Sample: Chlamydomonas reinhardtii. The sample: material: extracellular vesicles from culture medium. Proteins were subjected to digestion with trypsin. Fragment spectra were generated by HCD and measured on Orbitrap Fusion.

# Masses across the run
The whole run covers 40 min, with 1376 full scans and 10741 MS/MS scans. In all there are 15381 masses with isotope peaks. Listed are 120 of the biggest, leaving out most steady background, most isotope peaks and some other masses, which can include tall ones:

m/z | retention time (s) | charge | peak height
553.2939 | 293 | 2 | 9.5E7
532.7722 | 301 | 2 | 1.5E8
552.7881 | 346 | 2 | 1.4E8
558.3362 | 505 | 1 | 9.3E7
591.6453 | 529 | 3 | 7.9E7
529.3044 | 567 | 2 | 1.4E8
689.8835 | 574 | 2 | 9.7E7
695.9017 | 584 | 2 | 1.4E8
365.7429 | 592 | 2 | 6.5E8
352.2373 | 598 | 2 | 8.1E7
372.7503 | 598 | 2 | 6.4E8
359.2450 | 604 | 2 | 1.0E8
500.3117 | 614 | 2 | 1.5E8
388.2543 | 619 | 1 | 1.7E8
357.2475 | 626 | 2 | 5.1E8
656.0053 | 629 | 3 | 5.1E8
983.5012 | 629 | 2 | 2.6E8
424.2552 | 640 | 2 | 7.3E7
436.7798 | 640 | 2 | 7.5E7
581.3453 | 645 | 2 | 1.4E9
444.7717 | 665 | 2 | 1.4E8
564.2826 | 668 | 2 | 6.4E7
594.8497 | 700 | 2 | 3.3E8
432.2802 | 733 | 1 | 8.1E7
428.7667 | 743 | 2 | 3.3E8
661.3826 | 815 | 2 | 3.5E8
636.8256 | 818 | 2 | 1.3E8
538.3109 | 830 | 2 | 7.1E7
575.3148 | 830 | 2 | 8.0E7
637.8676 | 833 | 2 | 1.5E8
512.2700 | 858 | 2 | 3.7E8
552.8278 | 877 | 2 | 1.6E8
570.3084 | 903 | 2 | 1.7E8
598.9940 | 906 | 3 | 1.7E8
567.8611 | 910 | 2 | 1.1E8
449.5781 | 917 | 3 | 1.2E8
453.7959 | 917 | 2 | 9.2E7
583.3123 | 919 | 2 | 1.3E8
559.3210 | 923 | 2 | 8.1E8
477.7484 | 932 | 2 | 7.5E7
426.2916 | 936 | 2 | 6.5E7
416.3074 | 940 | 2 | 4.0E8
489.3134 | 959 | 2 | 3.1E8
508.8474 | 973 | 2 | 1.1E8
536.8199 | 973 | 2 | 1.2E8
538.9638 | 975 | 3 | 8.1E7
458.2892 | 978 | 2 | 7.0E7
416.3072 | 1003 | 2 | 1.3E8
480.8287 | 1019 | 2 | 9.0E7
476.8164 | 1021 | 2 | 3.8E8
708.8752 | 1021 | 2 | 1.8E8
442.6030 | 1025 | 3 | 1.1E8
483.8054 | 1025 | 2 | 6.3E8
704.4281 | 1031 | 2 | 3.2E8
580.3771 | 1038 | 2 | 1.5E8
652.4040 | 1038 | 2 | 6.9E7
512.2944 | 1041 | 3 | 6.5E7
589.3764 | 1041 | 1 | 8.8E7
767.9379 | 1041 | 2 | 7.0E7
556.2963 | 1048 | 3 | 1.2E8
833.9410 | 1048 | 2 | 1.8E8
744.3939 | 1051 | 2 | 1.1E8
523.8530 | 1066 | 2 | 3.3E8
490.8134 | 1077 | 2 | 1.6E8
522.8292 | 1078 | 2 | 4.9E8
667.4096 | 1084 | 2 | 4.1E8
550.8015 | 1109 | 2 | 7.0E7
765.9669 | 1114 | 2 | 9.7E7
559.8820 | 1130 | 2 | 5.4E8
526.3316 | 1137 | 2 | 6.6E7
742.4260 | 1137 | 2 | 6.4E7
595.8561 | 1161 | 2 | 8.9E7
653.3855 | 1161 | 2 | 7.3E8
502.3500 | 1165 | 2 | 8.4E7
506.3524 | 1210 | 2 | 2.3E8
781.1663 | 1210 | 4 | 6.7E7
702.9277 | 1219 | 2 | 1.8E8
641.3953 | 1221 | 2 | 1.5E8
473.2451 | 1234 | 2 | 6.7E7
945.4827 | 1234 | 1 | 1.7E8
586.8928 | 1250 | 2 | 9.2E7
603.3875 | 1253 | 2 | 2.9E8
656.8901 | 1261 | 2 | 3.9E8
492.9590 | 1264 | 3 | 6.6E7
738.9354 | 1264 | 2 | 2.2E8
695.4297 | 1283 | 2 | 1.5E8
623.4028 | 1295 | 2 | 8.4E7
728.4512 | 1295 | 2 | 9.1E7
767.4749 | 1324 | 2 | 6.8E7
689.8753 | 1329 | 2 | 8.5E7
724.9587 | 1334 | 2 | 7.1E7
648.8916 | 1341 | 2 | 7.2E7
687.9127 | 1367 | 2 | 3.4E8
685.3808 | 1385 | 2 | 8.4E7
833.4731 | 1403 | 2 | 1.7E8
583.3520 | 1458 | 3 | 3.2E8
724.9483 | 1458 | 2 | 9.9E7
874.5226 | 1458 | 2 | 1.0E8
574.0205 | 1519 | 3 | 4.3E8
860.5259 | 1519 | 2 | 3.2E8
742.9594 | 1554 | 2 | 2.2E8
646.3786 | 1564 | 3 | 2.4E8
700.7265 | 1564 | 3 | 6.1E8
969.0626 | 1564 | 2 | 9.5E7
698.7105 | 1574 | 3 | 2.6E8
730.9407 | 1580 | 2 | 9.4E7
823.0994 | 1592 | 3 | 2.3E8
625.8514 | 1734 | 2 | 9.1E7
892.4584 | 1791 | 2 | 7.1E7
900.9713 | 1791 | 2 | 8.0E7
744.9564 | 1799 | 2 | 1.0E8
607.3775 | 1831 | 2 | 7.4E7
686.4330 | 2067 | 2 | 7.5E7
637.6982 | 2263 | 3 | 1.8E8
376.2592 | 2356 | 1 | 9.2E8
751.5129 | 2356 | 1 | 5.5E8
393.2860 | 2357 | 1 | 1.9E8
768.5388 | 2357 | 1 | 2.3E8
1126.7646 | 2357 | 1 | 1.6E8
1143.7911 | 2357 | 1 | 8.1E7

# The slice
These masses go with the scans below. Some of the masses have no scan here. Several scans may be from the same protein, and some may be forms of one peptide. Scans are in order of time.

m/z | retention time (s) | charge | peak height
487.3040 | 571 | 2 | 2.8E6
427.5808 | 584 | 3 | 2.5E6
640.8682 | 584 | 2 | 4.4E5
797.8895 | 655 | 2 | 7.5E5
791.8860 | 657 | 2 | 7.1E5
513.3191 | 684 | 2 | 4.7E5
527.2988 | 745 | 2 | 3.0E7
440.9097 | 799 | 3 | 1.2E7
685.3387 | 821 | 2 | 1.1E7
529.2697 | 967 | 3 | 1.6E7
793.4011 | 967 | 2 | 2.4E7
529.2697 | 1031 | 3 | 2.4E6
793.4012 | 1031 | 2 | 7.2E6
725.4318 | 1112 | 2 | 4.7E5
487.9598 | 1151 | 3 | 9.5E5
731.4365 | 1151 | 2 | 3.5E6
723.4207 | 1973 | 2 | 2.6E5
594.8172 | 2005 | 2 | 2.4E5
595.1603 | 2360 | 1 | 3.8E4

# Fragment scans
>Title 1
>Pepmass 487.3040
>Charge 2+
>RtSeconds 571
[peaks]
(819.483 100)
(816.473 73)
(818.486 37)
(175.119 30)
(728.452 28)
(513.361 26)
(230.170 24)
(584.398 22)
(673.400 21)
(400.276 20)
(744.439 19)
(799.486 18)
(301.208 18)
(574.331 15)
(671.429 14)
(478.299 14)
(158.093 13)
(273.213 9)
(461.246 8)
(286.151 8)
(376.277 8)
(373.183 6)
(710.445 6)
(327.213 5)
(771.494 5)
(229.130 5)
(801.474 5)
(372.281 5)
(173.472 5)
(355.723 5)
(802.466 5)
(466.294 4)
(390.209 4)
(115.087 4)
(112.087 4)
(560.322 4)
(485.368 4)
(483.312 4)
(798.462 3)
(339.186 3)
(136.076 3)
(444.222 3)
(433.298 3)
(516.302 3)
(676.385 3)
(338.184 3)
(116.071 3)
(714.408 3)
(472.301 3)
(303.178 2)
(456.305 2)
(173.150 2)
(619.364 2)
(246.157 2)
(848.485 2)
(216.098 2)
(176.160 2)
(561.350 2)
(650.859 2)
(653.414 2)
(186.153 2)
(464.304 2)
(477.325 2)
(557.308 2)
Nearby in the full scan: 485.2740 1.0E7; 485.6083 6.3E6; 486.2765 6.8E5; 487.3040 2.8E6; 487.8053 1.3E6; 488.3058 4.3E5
Peak annotations: 112.09: R-NH3 immonium | 158.09: y1-NH3+ | 175.12: y1+ | 216.10: internal ASG | 229.13: y2-NH3+ | 230.17: cleaved tag | 246.16: y2+ | 273.21: a1+ | 286.15: y3-NH3+ | 301.21: b1+ | 303.18: y3+ | 372.28: a2+ | 373.18: y4-NH3+ | 390.21: y4+ | 400.28: b2+ | 444.22: y5-NH3+ | 461.25: y5+ | 478.30: p-H2O++ | 485.37: a3+ | 513.36: b3+ | 557.31: y6-NH3+ | 574.33: y6+ | 584.40: b4+ | 653.41: b5-H2O+ | 671.43: b5+ | 673.40: y7+ | 710.45: b6-H2O+ | 728.45: b6+ | 771.49: a7+ | 799.49: b7+
Best hit: [TMT6plex]-AVIASGAR, 0.99
From: phosphoribosylglycinamide formyltransferase 1 (CHLRE_12g550700v5, A0A2K3D664)

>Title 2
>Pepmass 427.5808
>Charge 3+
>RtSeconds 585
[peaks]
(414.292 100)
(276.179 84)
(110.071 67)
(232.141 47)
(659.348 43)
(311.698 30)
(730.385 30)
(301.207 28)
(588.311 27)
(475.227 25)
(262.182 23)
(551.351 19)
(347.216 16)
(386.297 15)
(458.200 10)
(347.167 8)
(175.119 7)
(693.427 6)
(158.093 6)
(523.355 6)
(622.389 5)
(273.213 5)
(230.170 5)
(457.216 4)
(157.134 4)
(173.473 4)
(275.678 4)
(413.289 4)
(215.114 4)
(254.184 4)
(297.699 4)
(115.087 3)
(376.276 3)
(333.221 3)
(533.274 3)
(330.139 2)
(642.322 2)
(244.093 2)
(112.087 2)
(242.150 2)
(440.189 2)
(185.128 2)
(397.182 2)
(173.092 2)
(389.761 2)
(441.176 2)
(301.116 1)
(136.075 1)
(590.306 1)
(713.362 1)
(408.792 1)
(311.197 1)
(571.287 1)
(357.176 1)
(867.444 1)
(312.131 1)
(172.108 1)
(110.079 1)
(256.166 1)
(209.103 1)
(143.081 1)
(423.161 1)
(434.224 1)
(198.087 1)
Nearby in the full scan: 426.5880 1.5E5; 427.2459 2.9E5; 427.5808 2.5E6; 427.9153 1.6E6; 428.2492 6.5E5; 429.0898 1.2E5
Peak annotations: 110.07: H immonium | 112.09: R-NH3 immonium | 115.09: internal AA-CO | 143.08: internal AA | 157.13: internal AI-CO | 158.09: y1-NH3+ | 175.12: y1+ | 185.13: internal AI | 209.10: internal HA | 215.11: y2-NH3+ | 230.17: cleaved tag | 232.14: y2+ | 242.15: internal IQ | 244.09: internal QD | 256.17: internal AAI | 273.21: a1+ | 276.18: b3++ | 301.12: internal QDG | 301.21: b1+ | 311.70: b4++ | 330.14: y3-NH3+ | 347.17: y3+ | 347.22: b5++ | 357.18: internal IQD | 386.30: a2+ | 414.29: b2+ | 434.22: y8++ | 457.22: y4-H2O+ | 458.20: y4-NH3+ | 475.23: y4+ | 523.36: a3+ | 551.35: b3+ | 571.29: y5-NH3+ | 588.31: y5+ | 622.39: b4+ | 642.32: y6-NH3+ | 659.35: y6+ | 693.43: b5+ | 713.36: y7-NH3+ | 730.39: y7+ | 867.44: y8+
Best hit: [TMT6plex]-AIHAAIQDGR, 0.99
From: phosphoribosylglycinamide formyltransferase 1 (CHLRE_12g550700v5, A0A2K3D664)

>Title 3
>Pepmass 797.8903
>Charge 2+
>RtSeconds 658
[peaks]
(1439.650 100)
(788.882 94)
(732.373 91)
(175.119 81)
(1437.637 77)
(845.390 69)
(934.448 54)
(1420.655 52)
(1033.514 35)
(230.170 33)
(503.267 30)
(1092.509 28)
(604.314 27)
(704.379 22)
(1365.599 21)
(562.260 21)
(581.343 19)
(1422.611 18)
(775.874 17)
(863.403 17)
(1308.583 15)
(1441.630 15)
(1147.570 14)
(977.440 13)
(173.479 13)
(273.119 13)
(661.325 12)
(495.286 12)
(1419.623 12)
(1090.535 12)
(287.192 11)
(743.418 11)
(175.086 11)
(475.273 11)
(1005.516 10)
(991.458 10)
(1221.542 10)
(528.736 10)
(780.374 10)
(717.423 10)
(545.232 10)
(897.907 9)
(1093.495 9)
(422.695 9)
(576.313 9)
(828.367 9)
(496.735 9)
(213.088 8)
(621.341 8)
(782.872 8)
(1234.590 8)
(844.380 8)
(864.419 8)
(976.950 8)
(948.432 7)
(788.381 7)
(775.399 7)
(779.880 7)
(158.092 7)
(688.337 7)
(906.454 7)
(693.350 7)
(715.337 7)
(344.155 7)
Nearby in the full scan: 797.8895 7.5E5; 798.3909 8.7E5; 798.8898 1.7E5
Peak annotations: 158.09: y1-NH3+ | 175.12: y1+ | 230.17: cleaved tag | 273.12: y2-NH3+ | 287.19: b1+ | 344.16: y3-NH3+ | 475.27: a3+ | 503.27: b3+ | 545.23: y6-NH3+ | 562.26: y6+ | 604.31: b4+ | 661.33: y7+ | 704.38: a5+ | 732.37: b5+ | 788.88: p-H2O++ | 845.39: y8-H2O+ | 863.40: y8+ | 906.45: a6+ | 934.45: b6+ | 991.46: y9+ | 1005.52: a7+ | 1033.51: b7+ | 1090.54: b8+ | 1092.51: y10+ | 1221.54: y11+ | 1234.59: b10+ | 1308.58: y12+ | 1420.66: b12+
Best hit: [TMT6plex]-GSETQW[Oxidation]VGGSADR, 0.90
From: Fungal lipase-type domain-containing protein (CHLRE_09g399400v5, A0A2K3DCY5)

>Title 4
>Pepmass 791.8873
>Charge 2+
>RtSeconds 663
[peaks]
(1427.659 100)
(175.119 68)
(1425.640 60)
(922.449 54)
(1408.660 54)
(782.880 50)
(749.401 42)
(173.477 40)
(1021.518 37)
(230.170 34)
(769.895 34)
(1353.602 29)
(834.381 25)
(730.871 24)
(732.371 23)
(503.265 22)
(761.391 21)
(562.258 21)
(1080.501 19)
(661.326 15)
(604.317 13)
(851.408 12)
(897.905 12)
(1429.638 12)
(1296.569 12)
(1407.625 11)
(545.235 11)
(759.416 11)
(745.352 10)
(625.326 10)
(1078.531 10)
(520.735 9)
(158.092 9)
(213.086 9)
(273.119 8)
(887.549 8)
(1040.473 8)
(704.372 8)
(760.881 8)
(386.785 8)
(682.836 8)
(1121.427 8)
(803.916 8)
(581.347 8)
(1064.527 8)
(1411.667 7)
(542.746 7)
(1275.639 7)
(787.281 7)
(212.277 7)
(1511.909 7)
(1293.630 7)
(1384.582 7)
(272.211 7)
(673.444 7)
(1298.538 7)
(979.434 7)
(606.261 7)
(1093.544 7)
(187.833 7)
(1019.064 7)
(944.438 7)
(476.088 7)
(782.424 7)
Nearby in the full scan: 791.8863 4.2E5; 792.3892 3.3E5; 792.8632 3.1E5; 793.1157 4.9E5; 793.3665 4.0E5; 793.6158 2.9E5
Compared with scan 3, the neutral mass is about 12.01 Da lighter. Recurring here: scan 3's b3+, b4+, b5+, y1+, y6+ and y7+. Moved by the same mass: that scan's b6+ to 922.45, b7+ to 1021.52, b8+ to 1078.53, b12+ to 1408.66, y8+ to 851.41.
Peak annotations: 158.09: y1-NH3+ | 175.12: y1+ | 230.17: cleaved tag | 273.12: y2-NH3+ | 503.27: b3+ | 545.24: y6-NH3+ | 562.26: y6+ | 604.32: b4+ | 661.33: y7+ | 732.37: b5+ | 782.88: p-H2O++ | 834.38: y8-NH3+ | 851.41: y8+ | 922.45: b6+ | 1021.52: b7+ | 1078.53: b8+ | 1080.50: y10+ | 1293.63: b11+ | 1296.57: y12+ | 1408.66: b12+
Best hit: [TMT6plex]-GSETQW[Trp->Kynurenin]VGGSADR, 0.90
From: Fungal lipase-type domain-containing protein (CHLRE_09g399400v5, A0A2K3DCY5)

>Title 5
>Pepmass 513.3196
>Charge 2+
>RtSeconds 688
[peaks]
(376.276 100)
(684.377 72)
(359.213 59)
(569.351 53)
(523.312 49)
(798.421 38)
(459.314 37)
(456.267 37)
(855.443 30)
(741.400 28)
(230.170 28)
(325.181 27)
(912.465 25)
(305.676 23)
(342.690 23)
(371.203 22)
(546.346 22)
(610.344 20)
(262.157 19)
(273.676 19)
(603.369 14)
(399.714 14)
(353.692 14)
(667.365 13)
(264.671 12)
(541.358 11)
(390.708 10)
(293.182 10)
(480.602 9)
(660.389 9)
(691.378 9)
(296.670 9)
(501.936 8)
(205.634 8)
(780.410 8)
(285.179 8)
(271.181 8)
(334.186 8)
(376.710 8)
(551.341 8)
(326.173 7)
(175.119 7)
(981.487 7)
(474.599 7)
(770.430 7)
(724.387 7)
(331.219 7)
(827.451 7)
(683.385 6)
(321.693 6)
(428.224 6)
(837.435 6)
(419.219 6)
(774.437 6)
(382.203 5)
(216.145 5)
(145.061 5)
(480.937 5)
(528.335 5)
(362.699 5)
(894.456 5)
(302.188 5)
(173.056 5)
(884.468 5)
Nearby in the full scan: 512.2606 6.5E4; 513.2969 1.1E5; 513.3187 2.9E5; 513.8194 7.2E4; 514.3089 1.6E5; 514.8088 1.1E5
Peak annotations: 175.12: y1+ | 230.17: cleaved tag | 541.36: b3+ | 683.39: y7+
Best hit: [TMT6plex]-LTPAAPAR, 0.90
From: phosphoribosylglycinamide formyltransferase 1 (CHLRE_12g550700v5, A0A2K3D664)

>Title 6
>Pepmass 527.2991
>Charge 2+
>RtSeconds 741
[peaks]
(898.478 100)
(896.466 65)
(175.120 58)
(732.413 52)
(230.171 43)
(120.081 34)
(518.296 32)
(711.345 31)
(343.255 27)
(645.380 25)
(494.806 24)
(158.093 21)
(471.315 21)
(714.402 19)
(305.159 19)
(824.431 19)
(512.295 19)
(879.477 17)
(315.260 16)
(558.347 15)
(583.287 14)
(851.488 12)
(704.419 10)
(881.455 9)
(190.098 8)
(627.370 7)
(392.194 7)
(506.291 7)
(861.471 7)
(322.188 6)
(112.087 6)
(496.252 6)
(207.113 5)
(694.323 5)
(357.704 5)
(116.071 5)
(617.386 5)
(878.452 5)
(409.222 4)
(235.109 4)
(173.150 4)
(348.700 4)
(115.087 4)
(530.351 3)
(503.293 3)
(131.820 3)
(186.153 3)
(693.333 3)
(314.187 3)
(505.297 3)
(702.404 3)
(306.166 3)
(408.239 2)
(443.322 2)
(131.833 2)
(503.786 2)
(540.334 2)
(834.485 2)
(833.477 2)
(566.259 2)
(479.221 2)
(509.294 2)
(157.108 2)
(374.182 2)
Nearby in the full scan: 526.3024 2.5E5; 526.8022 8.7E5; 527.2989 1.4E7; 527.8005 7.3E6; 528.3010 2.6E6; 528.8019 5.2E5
Peak annotations: 112.09: R-NH3 immonium | 120.08: F immonium | 157.11: y1-H2O+ | 158.09: y1-NH3+ | 175.12: y1+ | 207.11: internal SF-CO | 230.17: cleaved tag | 235.11: internal SF | 305.16: y2-NH3+ | 315.26: a1+ | 322.19: y2+ | 343.26: b1+ | 392.19: y3-NH3+ | 409.22: y3+ | 443.32: a2+ | 471.32: b2+ | 479.22: y4-NH3+ | 496.25: y4+ | 518.30: p-H2O++ | 530.35: a3+ | 540.33: b3-H2O+ | 558.35: b3+ | 566.26: y5-NH3+ | 583.29: y5+ | 617.39: a4+ | 627.37: b4-H2O+ | 645.38: b4+ | 693.33: y6-H2O+ | 694.32: y6-NH3+ | 704.42: a5+ | 711.35: y6+ | 714.40: b5-H2O+ | 732.41: b5+ | 851.49: a6+ | 861.47: b6-H2O+ | 879.48: b6+
Best hit: [TMT6plex]-LQSSSFR, 0.99
From: Fungal lipase-type domain-containing protein (CHLRE_09g399400v5, A0A2K3DCY5)

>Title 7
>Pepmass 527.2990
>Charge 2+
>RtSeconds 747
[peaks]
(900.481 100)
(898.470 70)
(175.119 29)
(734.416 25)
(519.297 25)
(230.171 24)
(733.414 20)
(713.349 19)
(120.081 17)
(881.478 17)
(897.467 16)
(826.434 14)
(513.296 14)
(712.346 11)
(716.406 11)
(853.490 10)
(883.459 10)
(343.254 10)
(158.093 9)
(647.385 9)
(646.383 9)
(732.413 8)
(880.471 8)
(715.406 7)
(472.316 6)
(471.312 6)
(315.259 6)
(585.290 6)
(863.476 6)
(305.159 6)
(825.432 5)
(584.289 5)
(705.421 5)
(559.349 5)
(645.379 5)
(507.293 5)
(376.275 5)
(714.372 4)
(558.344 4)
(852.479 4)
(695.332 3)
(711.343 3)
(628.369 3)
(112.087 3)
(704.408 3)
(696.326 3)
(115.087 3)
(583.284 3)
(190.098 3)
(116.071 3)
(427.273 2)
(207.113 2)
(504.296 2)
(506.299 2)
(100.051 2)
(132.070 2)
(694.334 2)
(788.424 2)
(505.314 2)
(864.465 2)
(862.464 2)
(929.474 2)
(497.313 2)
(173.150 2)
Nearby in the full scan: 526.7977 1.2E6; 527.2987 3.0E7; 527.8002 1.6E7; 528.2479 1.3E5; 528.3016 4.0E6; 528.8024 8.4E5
The same precursor as scan 6 and at about the same time. Shared peaks include that scan's b1+, b2+, b3+, b4+, b5+, y1+, y5+ and y6+.
Peak annotations: 112.09: R-NH3 immonium | 120.08: F immonium | 158.09: y1-NH3+ | 175.12: y1+ | 230.17: cleaved tag | 305.16: y2-NH3+ | 315.26: a1+ | 343.25: b1+ | 471.31: b2+ | 558.34: b3+ | 583.28: y5+ | 645.38: b4+ | 711.34: y6+ | 732.41: b5+
Best hit: [TMT6plex]-LQSSSFR, 0.99
From: Fungal lipase-type domain-containing protein (CHLRE_09g399400v5, A0A2K3DCY5)

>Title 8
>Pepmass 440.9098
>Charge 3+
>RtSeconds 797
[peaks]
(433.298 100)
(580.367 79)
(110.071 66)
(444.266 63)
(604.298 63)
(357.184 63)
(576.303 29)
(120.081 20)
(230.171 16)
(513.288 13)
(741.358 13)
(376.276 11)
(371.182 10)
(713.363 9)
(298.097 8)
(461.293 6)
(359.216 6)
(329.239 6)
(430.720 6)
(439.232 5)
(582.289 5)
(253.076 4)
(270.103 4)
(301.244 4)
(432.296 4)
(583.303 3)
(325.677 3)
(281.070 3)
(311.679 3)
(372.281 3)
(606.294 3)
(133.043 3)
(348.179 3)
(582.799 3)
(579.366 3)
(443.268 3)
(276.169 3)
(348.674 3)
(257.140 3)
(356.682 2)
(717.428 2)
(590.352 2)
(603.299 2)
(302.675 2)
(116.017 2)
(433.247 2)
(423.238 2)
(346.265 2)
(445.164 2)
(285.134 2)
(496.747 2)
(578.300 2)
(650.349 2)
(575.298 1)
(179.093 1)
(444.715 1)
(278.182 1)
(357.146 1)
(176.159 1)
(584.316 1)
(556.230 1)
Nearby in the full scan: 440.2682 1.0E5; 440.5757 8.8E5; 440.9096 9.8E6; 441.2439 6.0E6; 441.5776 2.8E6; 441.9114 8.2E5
Peak annotations: 110.07: H immonium | 120.08: F immonium | 133.04: C(cam) immonium | 230.17: cleaved tag | 257.14: internal HF-CO | 270.10: internal C[Carbamidomethyl]H-CO | 285.13: internal HF | 298.10: internal C[Carbamidomethyl]H | 301.24: a1+ | 329.24: b1+ | 359.22: y4++ | 371.18: b4++ | 376.28: y1+ | 430.72: y5-NH3++ | 433.30: y2+ | 439.23: y5++ | 444.27: b2+ | 444.72: b5++ | 445.16: internal C[Carbamidomethyl]HF | 496.75: y6++ | 576.30: a3+ | 580.37: y3+ | 604.30: b3+ | 713.36: a4+ | 717.43: y4+ | 741.36: b4+
Best hit: [TMT6plex]-VDC[Carbamidomethyl]HFGK[TMT6plex], 0.99
From: Large ribosomal subunit protein uL6 alpha-beta domain-containing protein (CHLRE_12g494050v5, A8JDP4)

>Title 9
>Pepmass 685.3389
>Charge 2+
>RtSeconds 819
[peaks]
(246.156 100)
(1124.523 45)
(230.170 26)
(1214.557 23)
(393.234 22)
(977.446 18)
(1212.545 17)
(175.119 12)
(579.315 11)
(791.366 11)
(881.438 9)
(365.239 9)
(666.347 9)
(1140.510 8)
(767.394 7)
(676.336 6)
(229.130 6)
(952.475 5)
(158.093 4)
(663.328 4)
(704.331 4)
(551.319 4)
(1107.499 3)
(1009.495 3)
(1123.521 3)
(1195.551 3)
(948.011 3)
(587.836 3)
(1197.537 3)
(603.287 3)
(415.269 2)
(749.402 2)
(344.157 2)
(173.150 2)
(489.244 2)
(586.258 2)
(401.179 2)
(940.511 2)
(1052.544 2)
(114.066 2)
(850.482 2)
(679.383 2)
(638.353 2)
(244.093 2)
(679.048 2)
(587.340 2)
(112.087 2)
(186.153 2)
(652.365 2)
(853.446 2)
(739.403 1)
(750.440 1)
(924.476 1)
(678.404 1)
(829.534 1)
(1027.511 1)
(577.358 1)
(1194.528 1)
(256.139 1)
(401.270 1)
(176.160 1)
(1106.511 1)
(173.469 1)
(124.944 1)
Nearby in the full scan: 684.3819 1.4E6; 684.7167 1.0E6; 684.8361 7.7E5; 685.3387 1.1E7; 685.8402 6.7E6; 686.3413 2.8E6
Peak annotations: 112.09: R-NH3 immonium | 158.09: y1-NH3+ | 175.12: y1+ | 229.13: y2-NH3+ | 230.17: cleaved tag | 244.09: internal AGD | 246.16: y2+ | 344.16: y3-NH3+ | 365.24: a1+ | 393.23: b1+ | 401.18: y4-NH3+ | 489.24: y5+ | 551.32: a2+ | 579.32: b2+ | 586.26: y6-NH3+ | 603.29: y6+ | 638.35: a3+ | 666.35: b3+ | 676.34: p-H2O++ | 704.33: y7+ | 739.40: a4+ | 767.39: b4+ | 791.37: y8+ | 853.45: a5+ | 881.44: b5+ | 924.48: a6+ | 952.48: b6+ | 977.45: y9+ | 1009.50: b7+ | 1106.51: b8-H2O+ | 1107.50: b8-NH3+ | 1124.52: b8+ | 1195.55: b9+
Best hit: [TMT6plex]-YWSTNAGDAR, 0.99
From: Fungal lipase-type domain-containing protein (CHLRE_09g399400v5, A0A2K3DCY5)

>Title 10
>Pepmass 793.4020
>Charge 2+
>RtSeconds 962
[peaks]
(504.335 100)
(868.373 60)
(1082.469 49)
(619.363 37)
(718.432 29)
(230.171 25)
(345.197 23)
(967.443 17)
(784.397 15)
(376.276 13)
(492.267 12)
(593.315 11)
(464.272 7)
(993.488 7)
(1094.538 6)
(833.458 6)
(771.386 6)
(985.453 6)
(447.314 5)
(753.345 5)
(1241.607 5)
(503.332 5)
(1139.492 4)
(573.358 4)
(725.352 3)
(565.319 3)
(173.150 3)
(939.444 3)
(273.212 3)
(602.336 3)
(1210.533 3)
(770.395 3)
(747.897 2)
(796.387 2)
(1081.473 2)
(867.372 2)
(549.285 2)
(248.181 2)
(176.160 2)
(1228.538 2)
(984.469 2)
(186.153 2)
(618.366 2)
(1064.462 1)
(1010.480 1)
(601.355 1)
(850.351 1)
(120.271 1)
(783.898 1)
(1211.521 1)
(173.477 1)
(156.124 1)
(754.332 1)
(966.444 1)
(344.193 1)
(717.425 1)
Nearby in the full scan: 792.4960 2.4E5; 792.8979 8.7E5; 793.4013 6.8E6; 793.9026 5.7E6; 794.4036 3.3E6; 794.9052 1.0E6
Peak annotations: 230.17: cleaved tag | 345.20: b1+ | 376.28: y1+ | 447.31: y2+ | 464.27: a2+ | 492.27: b2+ | 504.34: y3+ | 565.32: a3+ | 593.32: b3+ | 601.36: y4-H2O+ | 602.34: y4-NH3+ | 619.36: y4+ | 718.43: y5+ | 725.35: a4+ | 753.35: b4+ | 784.40: p-H2O++ | 833.46: y6+ | 868.37: b5+ | 939.44: a6+ | 967.44: b6+ | 993.49: y7+ | 1064.46: b7-H2O+ | 1082.47: b7+ | 1094.54: y8+ | 1139.49: b8+ | 1210.53: b9+ | 1241.61: y9+
Best hit: [TMT6plex]-DFTC[Carbamidomethyl]DVN[Deamidated]GAK[TMT6plex], 0.99
From: Fungal lipase-type domain-containing protein (CHLRE_09g399400v5, A0A2K3DCY5)

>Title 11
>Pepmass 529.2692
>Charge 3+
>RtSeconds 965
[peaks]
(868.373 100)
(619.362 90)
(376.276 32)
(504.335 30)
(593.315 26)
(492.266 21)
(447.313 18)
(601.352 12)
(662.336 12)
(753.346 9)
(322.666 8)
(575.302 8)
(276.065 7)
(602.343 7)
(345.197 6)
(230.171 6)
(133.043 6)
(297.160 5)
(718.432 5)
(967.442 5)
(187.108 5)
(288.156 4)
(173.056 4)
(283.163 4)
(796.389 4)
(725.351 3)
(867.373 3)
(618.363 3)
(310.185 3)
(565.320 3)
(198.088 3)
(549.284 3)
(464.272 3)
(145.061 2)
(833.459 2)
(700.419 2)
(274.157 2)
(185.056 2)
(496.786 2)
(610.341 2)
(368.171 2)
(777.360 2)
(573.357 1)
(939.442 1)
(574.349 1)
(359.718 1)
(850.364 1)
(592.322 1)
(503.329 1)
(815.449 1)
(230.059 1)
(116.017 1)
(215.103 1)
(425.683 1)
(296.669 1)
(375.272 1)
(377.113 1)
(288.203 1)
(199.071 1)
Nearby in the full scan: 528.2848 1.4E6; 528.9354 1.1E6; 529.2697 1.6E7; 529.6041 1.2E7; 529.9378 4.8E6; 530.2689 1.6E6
Same neutral mass as scan 10, at another charge and at about the same time. Shared peaks include that scan's b5+, b6+, y1+, y2+, y3+, y4+, y5+ and y6+.
Peak annotations: 133.04: C(cam) immonium | 145.06: internal N[Deamidated]G-CO | 173.06: internal N[Deamidated]G | 187.11: internal DV-CO | 215.10: internal DV | 230.17: cleaved tag | 276.07: internal C[Carbamidomethyl]D | 310.19: y4++ | 345.20: b1+ | 359.72: y5++ | 376.28: y1+ | 377.11: internal TC[Carbamidomethyl]D | 447.31: y2+ | 464.27: a2+ | 492.27: b2+ | 504.34: y3+ | 565.32: a3+ | 575.30: b3-H2O+ | 593.32: b3+ | 601.35: y4-H2O+ | 619.36: y4+ | 718.43: y5+ | 725.35: a4+ | 753.35: b4+ | 815.45: y6-H2O+ | 833.46: y6+ | 850.36: b5-H2O+ | 868.37: b5+ | 939.44: a6+ | 967.44: b6+
Best hit: [TMT6plex]-DFTC[Carbamidomethyl]DVN[Deamidated]GAK[TMT6plex], 0.99
From: Fungal lipase-type domain-containing protein (CHLRE_09g399400v5, A0A2K3DCY5)

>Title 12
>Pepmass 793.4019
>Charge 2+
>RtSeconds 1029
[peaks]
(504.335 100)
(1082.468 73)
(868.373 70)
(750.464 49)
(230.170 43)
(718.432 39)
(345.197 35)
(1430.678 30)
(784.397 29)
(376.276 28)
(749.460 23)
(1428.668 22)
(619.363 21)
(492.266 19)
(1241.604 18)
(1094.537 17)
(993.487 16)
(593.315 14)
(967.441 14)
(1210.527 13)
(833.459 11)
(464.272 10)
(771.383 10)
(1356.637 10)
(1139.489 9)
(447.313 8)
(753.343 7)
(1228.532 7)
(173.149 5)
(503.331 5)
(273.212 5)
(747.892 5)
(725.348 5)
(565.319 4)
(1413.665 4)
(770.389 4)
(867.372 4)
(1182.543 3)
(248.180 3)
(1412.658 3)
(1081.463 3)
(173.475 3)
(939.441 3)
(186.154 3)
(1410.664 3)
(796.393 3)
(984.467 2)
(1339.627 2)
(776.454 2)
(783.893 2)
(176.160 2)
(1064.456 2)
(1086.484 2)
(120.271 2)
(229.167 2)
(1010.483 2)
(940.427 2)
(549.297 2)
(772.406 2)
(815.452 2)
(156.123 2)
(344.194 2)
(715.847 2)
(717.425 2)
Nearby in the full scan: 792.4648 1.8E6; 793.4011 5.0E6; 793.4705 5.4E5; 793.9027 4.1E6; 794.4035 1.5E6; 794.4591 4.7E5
Same precursor as scan 10. Shared peaks include that scan's y2+, y3+, y4+, y5+, y6+, y7+, y8+ and y9+.
Peak annotations: 230.17: cleaved tag | 345.20: b1+ | 376.28: y1+ | 447.31: y2+ | 464.27: a2+ | 492.27: b2+ | 504.34: y3+ | 565.32: a3+ | 593.32: b3+ | 619.36: y4+ | 718.43: y5+ | 725.35: a4+ | 753.34: b4+ | 784.40: p-H2O++ | 815.45: y6-H2O+ | 833.46: y6+ | 868.37: b5+ | 939.44: a6+ | 967.44: b6+ | 993.49: y7+ | 1064.46: b7-H2O+ | 1082.47: b7+ | 1094.54: y8+ | 1139.49: b8+ | 1210.53: b9+ | 1241.60: y9+
Best hit: [TMT6plex]-DFTC[Carbamidomethyl]DVN[Deamidated]GAK[TMT6plex], 0.99
From: Fungal lipase-type domain-containing protein (CHLRE_09g399400v5, A0A2K3DCY5)

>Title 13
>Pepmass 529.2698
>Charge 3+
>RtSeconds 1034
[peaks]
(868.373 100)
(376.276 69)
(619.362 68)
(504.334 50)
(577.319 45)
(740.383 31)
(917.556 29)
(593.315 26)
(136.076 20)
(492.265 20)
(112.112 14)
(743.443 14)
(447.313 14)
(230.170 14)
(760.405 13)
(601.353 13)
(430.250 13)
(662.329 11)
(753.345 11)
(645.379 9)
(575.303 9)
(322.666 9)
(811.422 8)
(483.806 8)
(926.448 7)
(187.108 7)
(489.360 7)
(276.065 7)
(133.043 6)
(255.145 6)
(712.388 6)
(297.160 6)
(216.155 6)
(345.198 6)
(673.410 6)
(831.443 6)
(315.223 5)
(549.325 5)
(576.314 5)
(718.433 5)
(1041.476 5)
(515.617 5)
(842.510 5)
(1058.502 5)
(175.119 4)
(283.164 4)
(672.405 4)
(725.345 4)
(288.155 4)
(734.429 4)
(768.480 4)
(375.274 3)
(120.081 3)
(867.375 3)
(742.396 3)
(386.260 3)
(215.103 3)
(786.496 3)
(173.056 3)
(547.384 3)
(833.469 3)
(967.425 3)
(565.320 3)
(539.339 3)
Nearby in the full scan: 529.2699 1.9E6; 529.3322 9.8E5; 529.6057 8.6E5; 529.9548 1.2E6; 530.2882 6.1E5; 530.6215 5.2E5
Same neutral mass as scan 12, at another charge and at about the same time. Shared peaks include scan 12's b3+, b4+, b5+, y1+, y2+, y3+, y4+ and y5+.
Peak annotations: 120.08: F immonium | 133.04: C(cam) immonium | 173.06: internal N[Deamidated]G | 187.11: internal DV-CO | 215.10: internal DV | 230.17: cleaved tag | 276.07: internal C[Carbamidomethyl]D | 345.20: b1+ | 376.28: y1+ | 447.31: y2+ | 492.27: b2+ | 504.33: y3+ | 565.32: a3+ | 575.30: b3-H2O+ | 593.32: b3+ | 601.35: y4-H2O+ | 619.36: y4+ | 718.43: y5+ | 725.35: a4+ | 753.35: b4+ | 868.37: b5+
Best hit: [TMT6plex]-DFTC[Carbamidomethyl]DVN[Deamidated]GAK[TMT6plex], 0.99
From: Fungal lipase-type domain-containing protein (CHLRE_09g399400v5, A0A2K3DCY5)

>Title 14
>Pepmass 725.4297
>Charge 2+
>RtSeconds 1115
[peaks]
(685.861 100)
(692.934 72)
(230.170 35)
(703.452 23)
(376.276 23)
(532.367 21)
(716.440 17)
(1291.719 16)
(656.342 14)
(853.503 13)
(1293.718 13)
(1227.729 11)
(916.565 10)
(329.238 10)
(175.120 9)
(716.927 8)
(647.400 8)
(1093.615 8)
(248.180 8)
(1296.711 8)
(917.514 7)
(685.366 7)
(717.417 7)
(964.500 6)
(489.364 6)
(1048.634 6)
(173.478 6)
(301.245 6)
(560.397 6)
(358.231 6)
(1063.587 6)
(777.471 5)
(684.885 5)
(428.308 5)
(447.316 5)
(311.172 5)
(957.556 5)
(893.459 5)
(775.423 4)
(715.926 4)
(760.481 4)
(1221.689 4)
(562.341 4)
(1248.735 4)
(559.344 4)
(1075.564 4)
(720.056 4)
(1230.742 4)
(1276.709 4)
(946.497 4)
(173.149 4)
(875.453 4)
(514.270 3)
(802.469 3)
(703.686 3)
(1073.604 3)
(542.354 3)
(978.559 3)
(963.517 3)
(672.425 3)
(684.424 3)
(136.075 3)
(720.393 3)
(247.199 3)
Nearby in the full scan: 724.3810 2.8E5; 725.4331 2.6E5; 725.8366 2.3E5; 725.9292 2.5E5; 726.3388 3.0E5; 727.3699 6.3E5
Peak annotations: 230.17: cleaved tag | 301.25: a1+ | 329.24: b1+ | 376.28: y1+ | 428.31: b2+ | 532.37: y3+ | 542.35: b3+ | 647.40: y4+ | 692.93: p-CH4SO++ | 715.93: p-H2O++ | 760.48: y5+ | 802.47: b5+ | 853.50: b6-CH4SO+ | 917.51: b6+ | 957.56: y7-CH4SO+ | 1073.60: b8+
Best hit: [TMT6plex]-VVNM[Oxidation]LDGVK[TMT6plex] isolated at M+1, 0.90
From: Large ribosomal subunit protein uL6 alpha-beta domain-containing protein (CHLRE_12g494050v5, A8JDP4)

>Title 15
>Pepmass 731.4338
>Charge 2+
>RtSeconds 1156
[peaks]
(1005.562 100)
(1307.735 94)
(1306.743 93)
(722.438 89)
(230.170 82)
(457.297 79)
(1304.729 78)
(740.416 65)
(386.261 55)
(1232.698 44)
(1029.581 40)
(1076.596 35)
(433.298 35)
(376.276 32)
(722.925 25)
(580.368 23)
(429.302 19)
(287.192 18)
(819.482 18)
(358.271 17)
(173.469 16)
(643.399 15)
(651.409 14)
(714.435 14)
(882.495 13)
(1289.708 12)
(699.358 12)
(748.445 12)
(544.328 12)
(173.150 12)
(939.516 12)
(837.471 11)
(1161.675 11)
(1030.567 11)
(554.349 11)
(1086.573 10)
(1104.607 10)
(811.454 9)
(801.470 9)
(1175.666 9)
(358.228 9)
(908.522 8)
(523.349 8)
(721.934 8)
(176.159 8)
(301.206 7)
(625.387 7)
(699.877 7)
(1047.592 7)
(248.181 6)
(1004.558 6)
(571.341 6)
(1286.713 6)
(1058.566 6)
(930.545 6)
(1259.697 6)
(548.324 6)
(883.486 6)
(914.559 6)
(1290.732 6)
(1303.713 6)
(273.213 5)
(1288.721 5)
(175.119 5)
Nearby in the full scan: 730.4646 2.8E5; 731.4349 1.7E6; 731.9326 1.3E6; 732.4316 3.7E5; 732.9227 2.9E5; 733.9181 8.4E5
Peak annotations: 230.17: cleaved tag | 287.19: b1+ | 358.27: a2+ | 376.28: y1+ | 386.26: b2+ | 429.30: a3+ | 457.30: b3+ | 523.35: y2+ | 554.35: b4+ | 580.37: y3+ | 625.39: b5+ | 651.41: y4+ | 722.44: y5+ | 722.93: p-NH3++ | 740.42: b6+ | 811.45: b7+ | 837.47: y6+ | 882.50: b8+ | 939.52: b9+ | 1005.56: y8+ | 1076.60: y9+ | 1086.57: b10+ | 1175.67: y10+
Best hit: [TMT6plex]-GVAPADAAGFK[TMT6plex], 0.90
From: EndoU domain-containing protein (CHLRE_14g631900v5, A8IUR4)

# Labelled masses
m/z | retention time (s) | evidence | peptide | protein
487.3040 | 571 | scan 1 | [TMT6plex]-AVIASGAR | phosphoribosylglycinamide formyltransferase 1 (A0A2K3D664)
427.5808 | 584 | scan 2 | [TMT6plex]-AIHAAIQDGR | phosphoribosylglycinamide formyltransferase 1 (A0A2K3D664)
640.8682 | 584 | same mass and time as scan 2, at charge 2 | [TMT6plex]-AIHAAIQDGR | phosphoribosylglycinamide formyltransferase 1 (A0A2K3D664)
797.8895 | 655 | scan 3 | [TMT6plex]-GSETQW[Oxidation]VGGSADR | Fungal lipase-type domain-containing protein (A0A2K3DCY5)
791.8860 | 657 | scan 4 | [TMT6plex]-GSETQW[Trp->Kynurenin]VGGSADR | Fungal lipase-type domain-containing protein (A0A2K3DCY5)
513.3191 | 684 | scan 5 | [TMT6plex]-LTPAAPAR | phosphoribosylglycinamide formyltransferase 1 (A0A2K3D664)
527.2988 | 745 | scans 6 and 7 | [TMT6plex]-LQSSSFR | Fungal lipase-type domain-containing protein (A0A2K3DCY5)
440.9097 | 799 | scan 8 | [TMT6plex]-VDC[Carbamidomethyl]HFGK[TMT6plex] | Large ribosomal subunit protein uL6 alpha-beta domain-containing protein (A8JDP4)
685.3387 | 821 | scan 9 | [TMT6plex]-YWSTNAGDAR | Fungal lipase-type domain-containing protein (A0A2K3DCY5)
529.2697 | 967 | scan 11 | [TMT6plex]-DFTC[Carbamidomethyl]DVN[Deamidated]GAK[TMT6plex] | Fungal lipase-type domain-containing protein (A0A2K3DCY5)
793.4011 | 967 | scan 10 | [TMT6plex]-DFTC[Carbamidomethyl]DVN[Deamidated]GAK[TMT6plex] | Fungal lipase-type domain-containing protein (A0A2K3DCY5)
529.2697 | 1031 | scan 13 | [TMT6plex]-DFTC[Carbamidomethyl]DVN[Deamidated]GAK[TMT6plex] | Fungal lipase-type domain-containing protein (A0A2K3DCY5)
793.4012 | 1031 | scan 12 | [TMT6plex]-DFTC[Carbamidomethyl]DVN[Deamidated]GAK[TMT6plex] | Fungal lipase-type domain-containing protein (A0A2K3DCY5)
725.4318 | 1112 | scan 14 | [TMT6plex]-VVNM[Oxidation]LDGVK[TMT6plex] isolated at M+1 | Large ribosomal subunit protein uL6 alpha-beta domain-containing protein (A8JDP4)
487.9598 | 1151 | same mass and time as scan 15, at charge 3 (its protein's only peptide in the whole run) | [TMT6plex]-GVAPADAAGFK[TMT6plex] | EndoU domain-containing protein (A8IUR4) (rests on one peptide)
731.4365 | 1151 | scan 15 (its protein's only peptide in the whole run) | [TMT6plex]-GVAPADAAGFK[TMT6plex] | EndoU domain-containing protein (A8IUR4) (rests on one peptide)
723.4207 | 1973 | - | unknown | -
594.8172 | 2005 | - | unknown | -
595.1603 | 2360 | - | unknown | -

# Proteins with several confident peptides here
- Scans 1, 2 and 5: 3 peptides of phosphoribosylglycinamide formyltransferase 1 (CHLRE_12g550700v5, A0A2K3D664). These scans cover residues 82-89, 103-112 and 219-226 of its 299 residues.
- Scans 3, 4, 6, 7, 9, 10, 11, 12 and 13: 4 peptides of Fungal lipase-type domain-containing protein (CHLRE_09g399400v5, A0A2K3DCY5). These scans cover residues 327-336, 675-684, 742-754 and 793-799 of its 1195 residues.
- Scans 8 and 14: 2 peptides of Large ribosomal subunit protein uL6 alpha-beta domain-containing protein (CHLRE_12g494050v5, A8JDP4). These scans cover residues 58-64 and 126-134 of its 191 residues.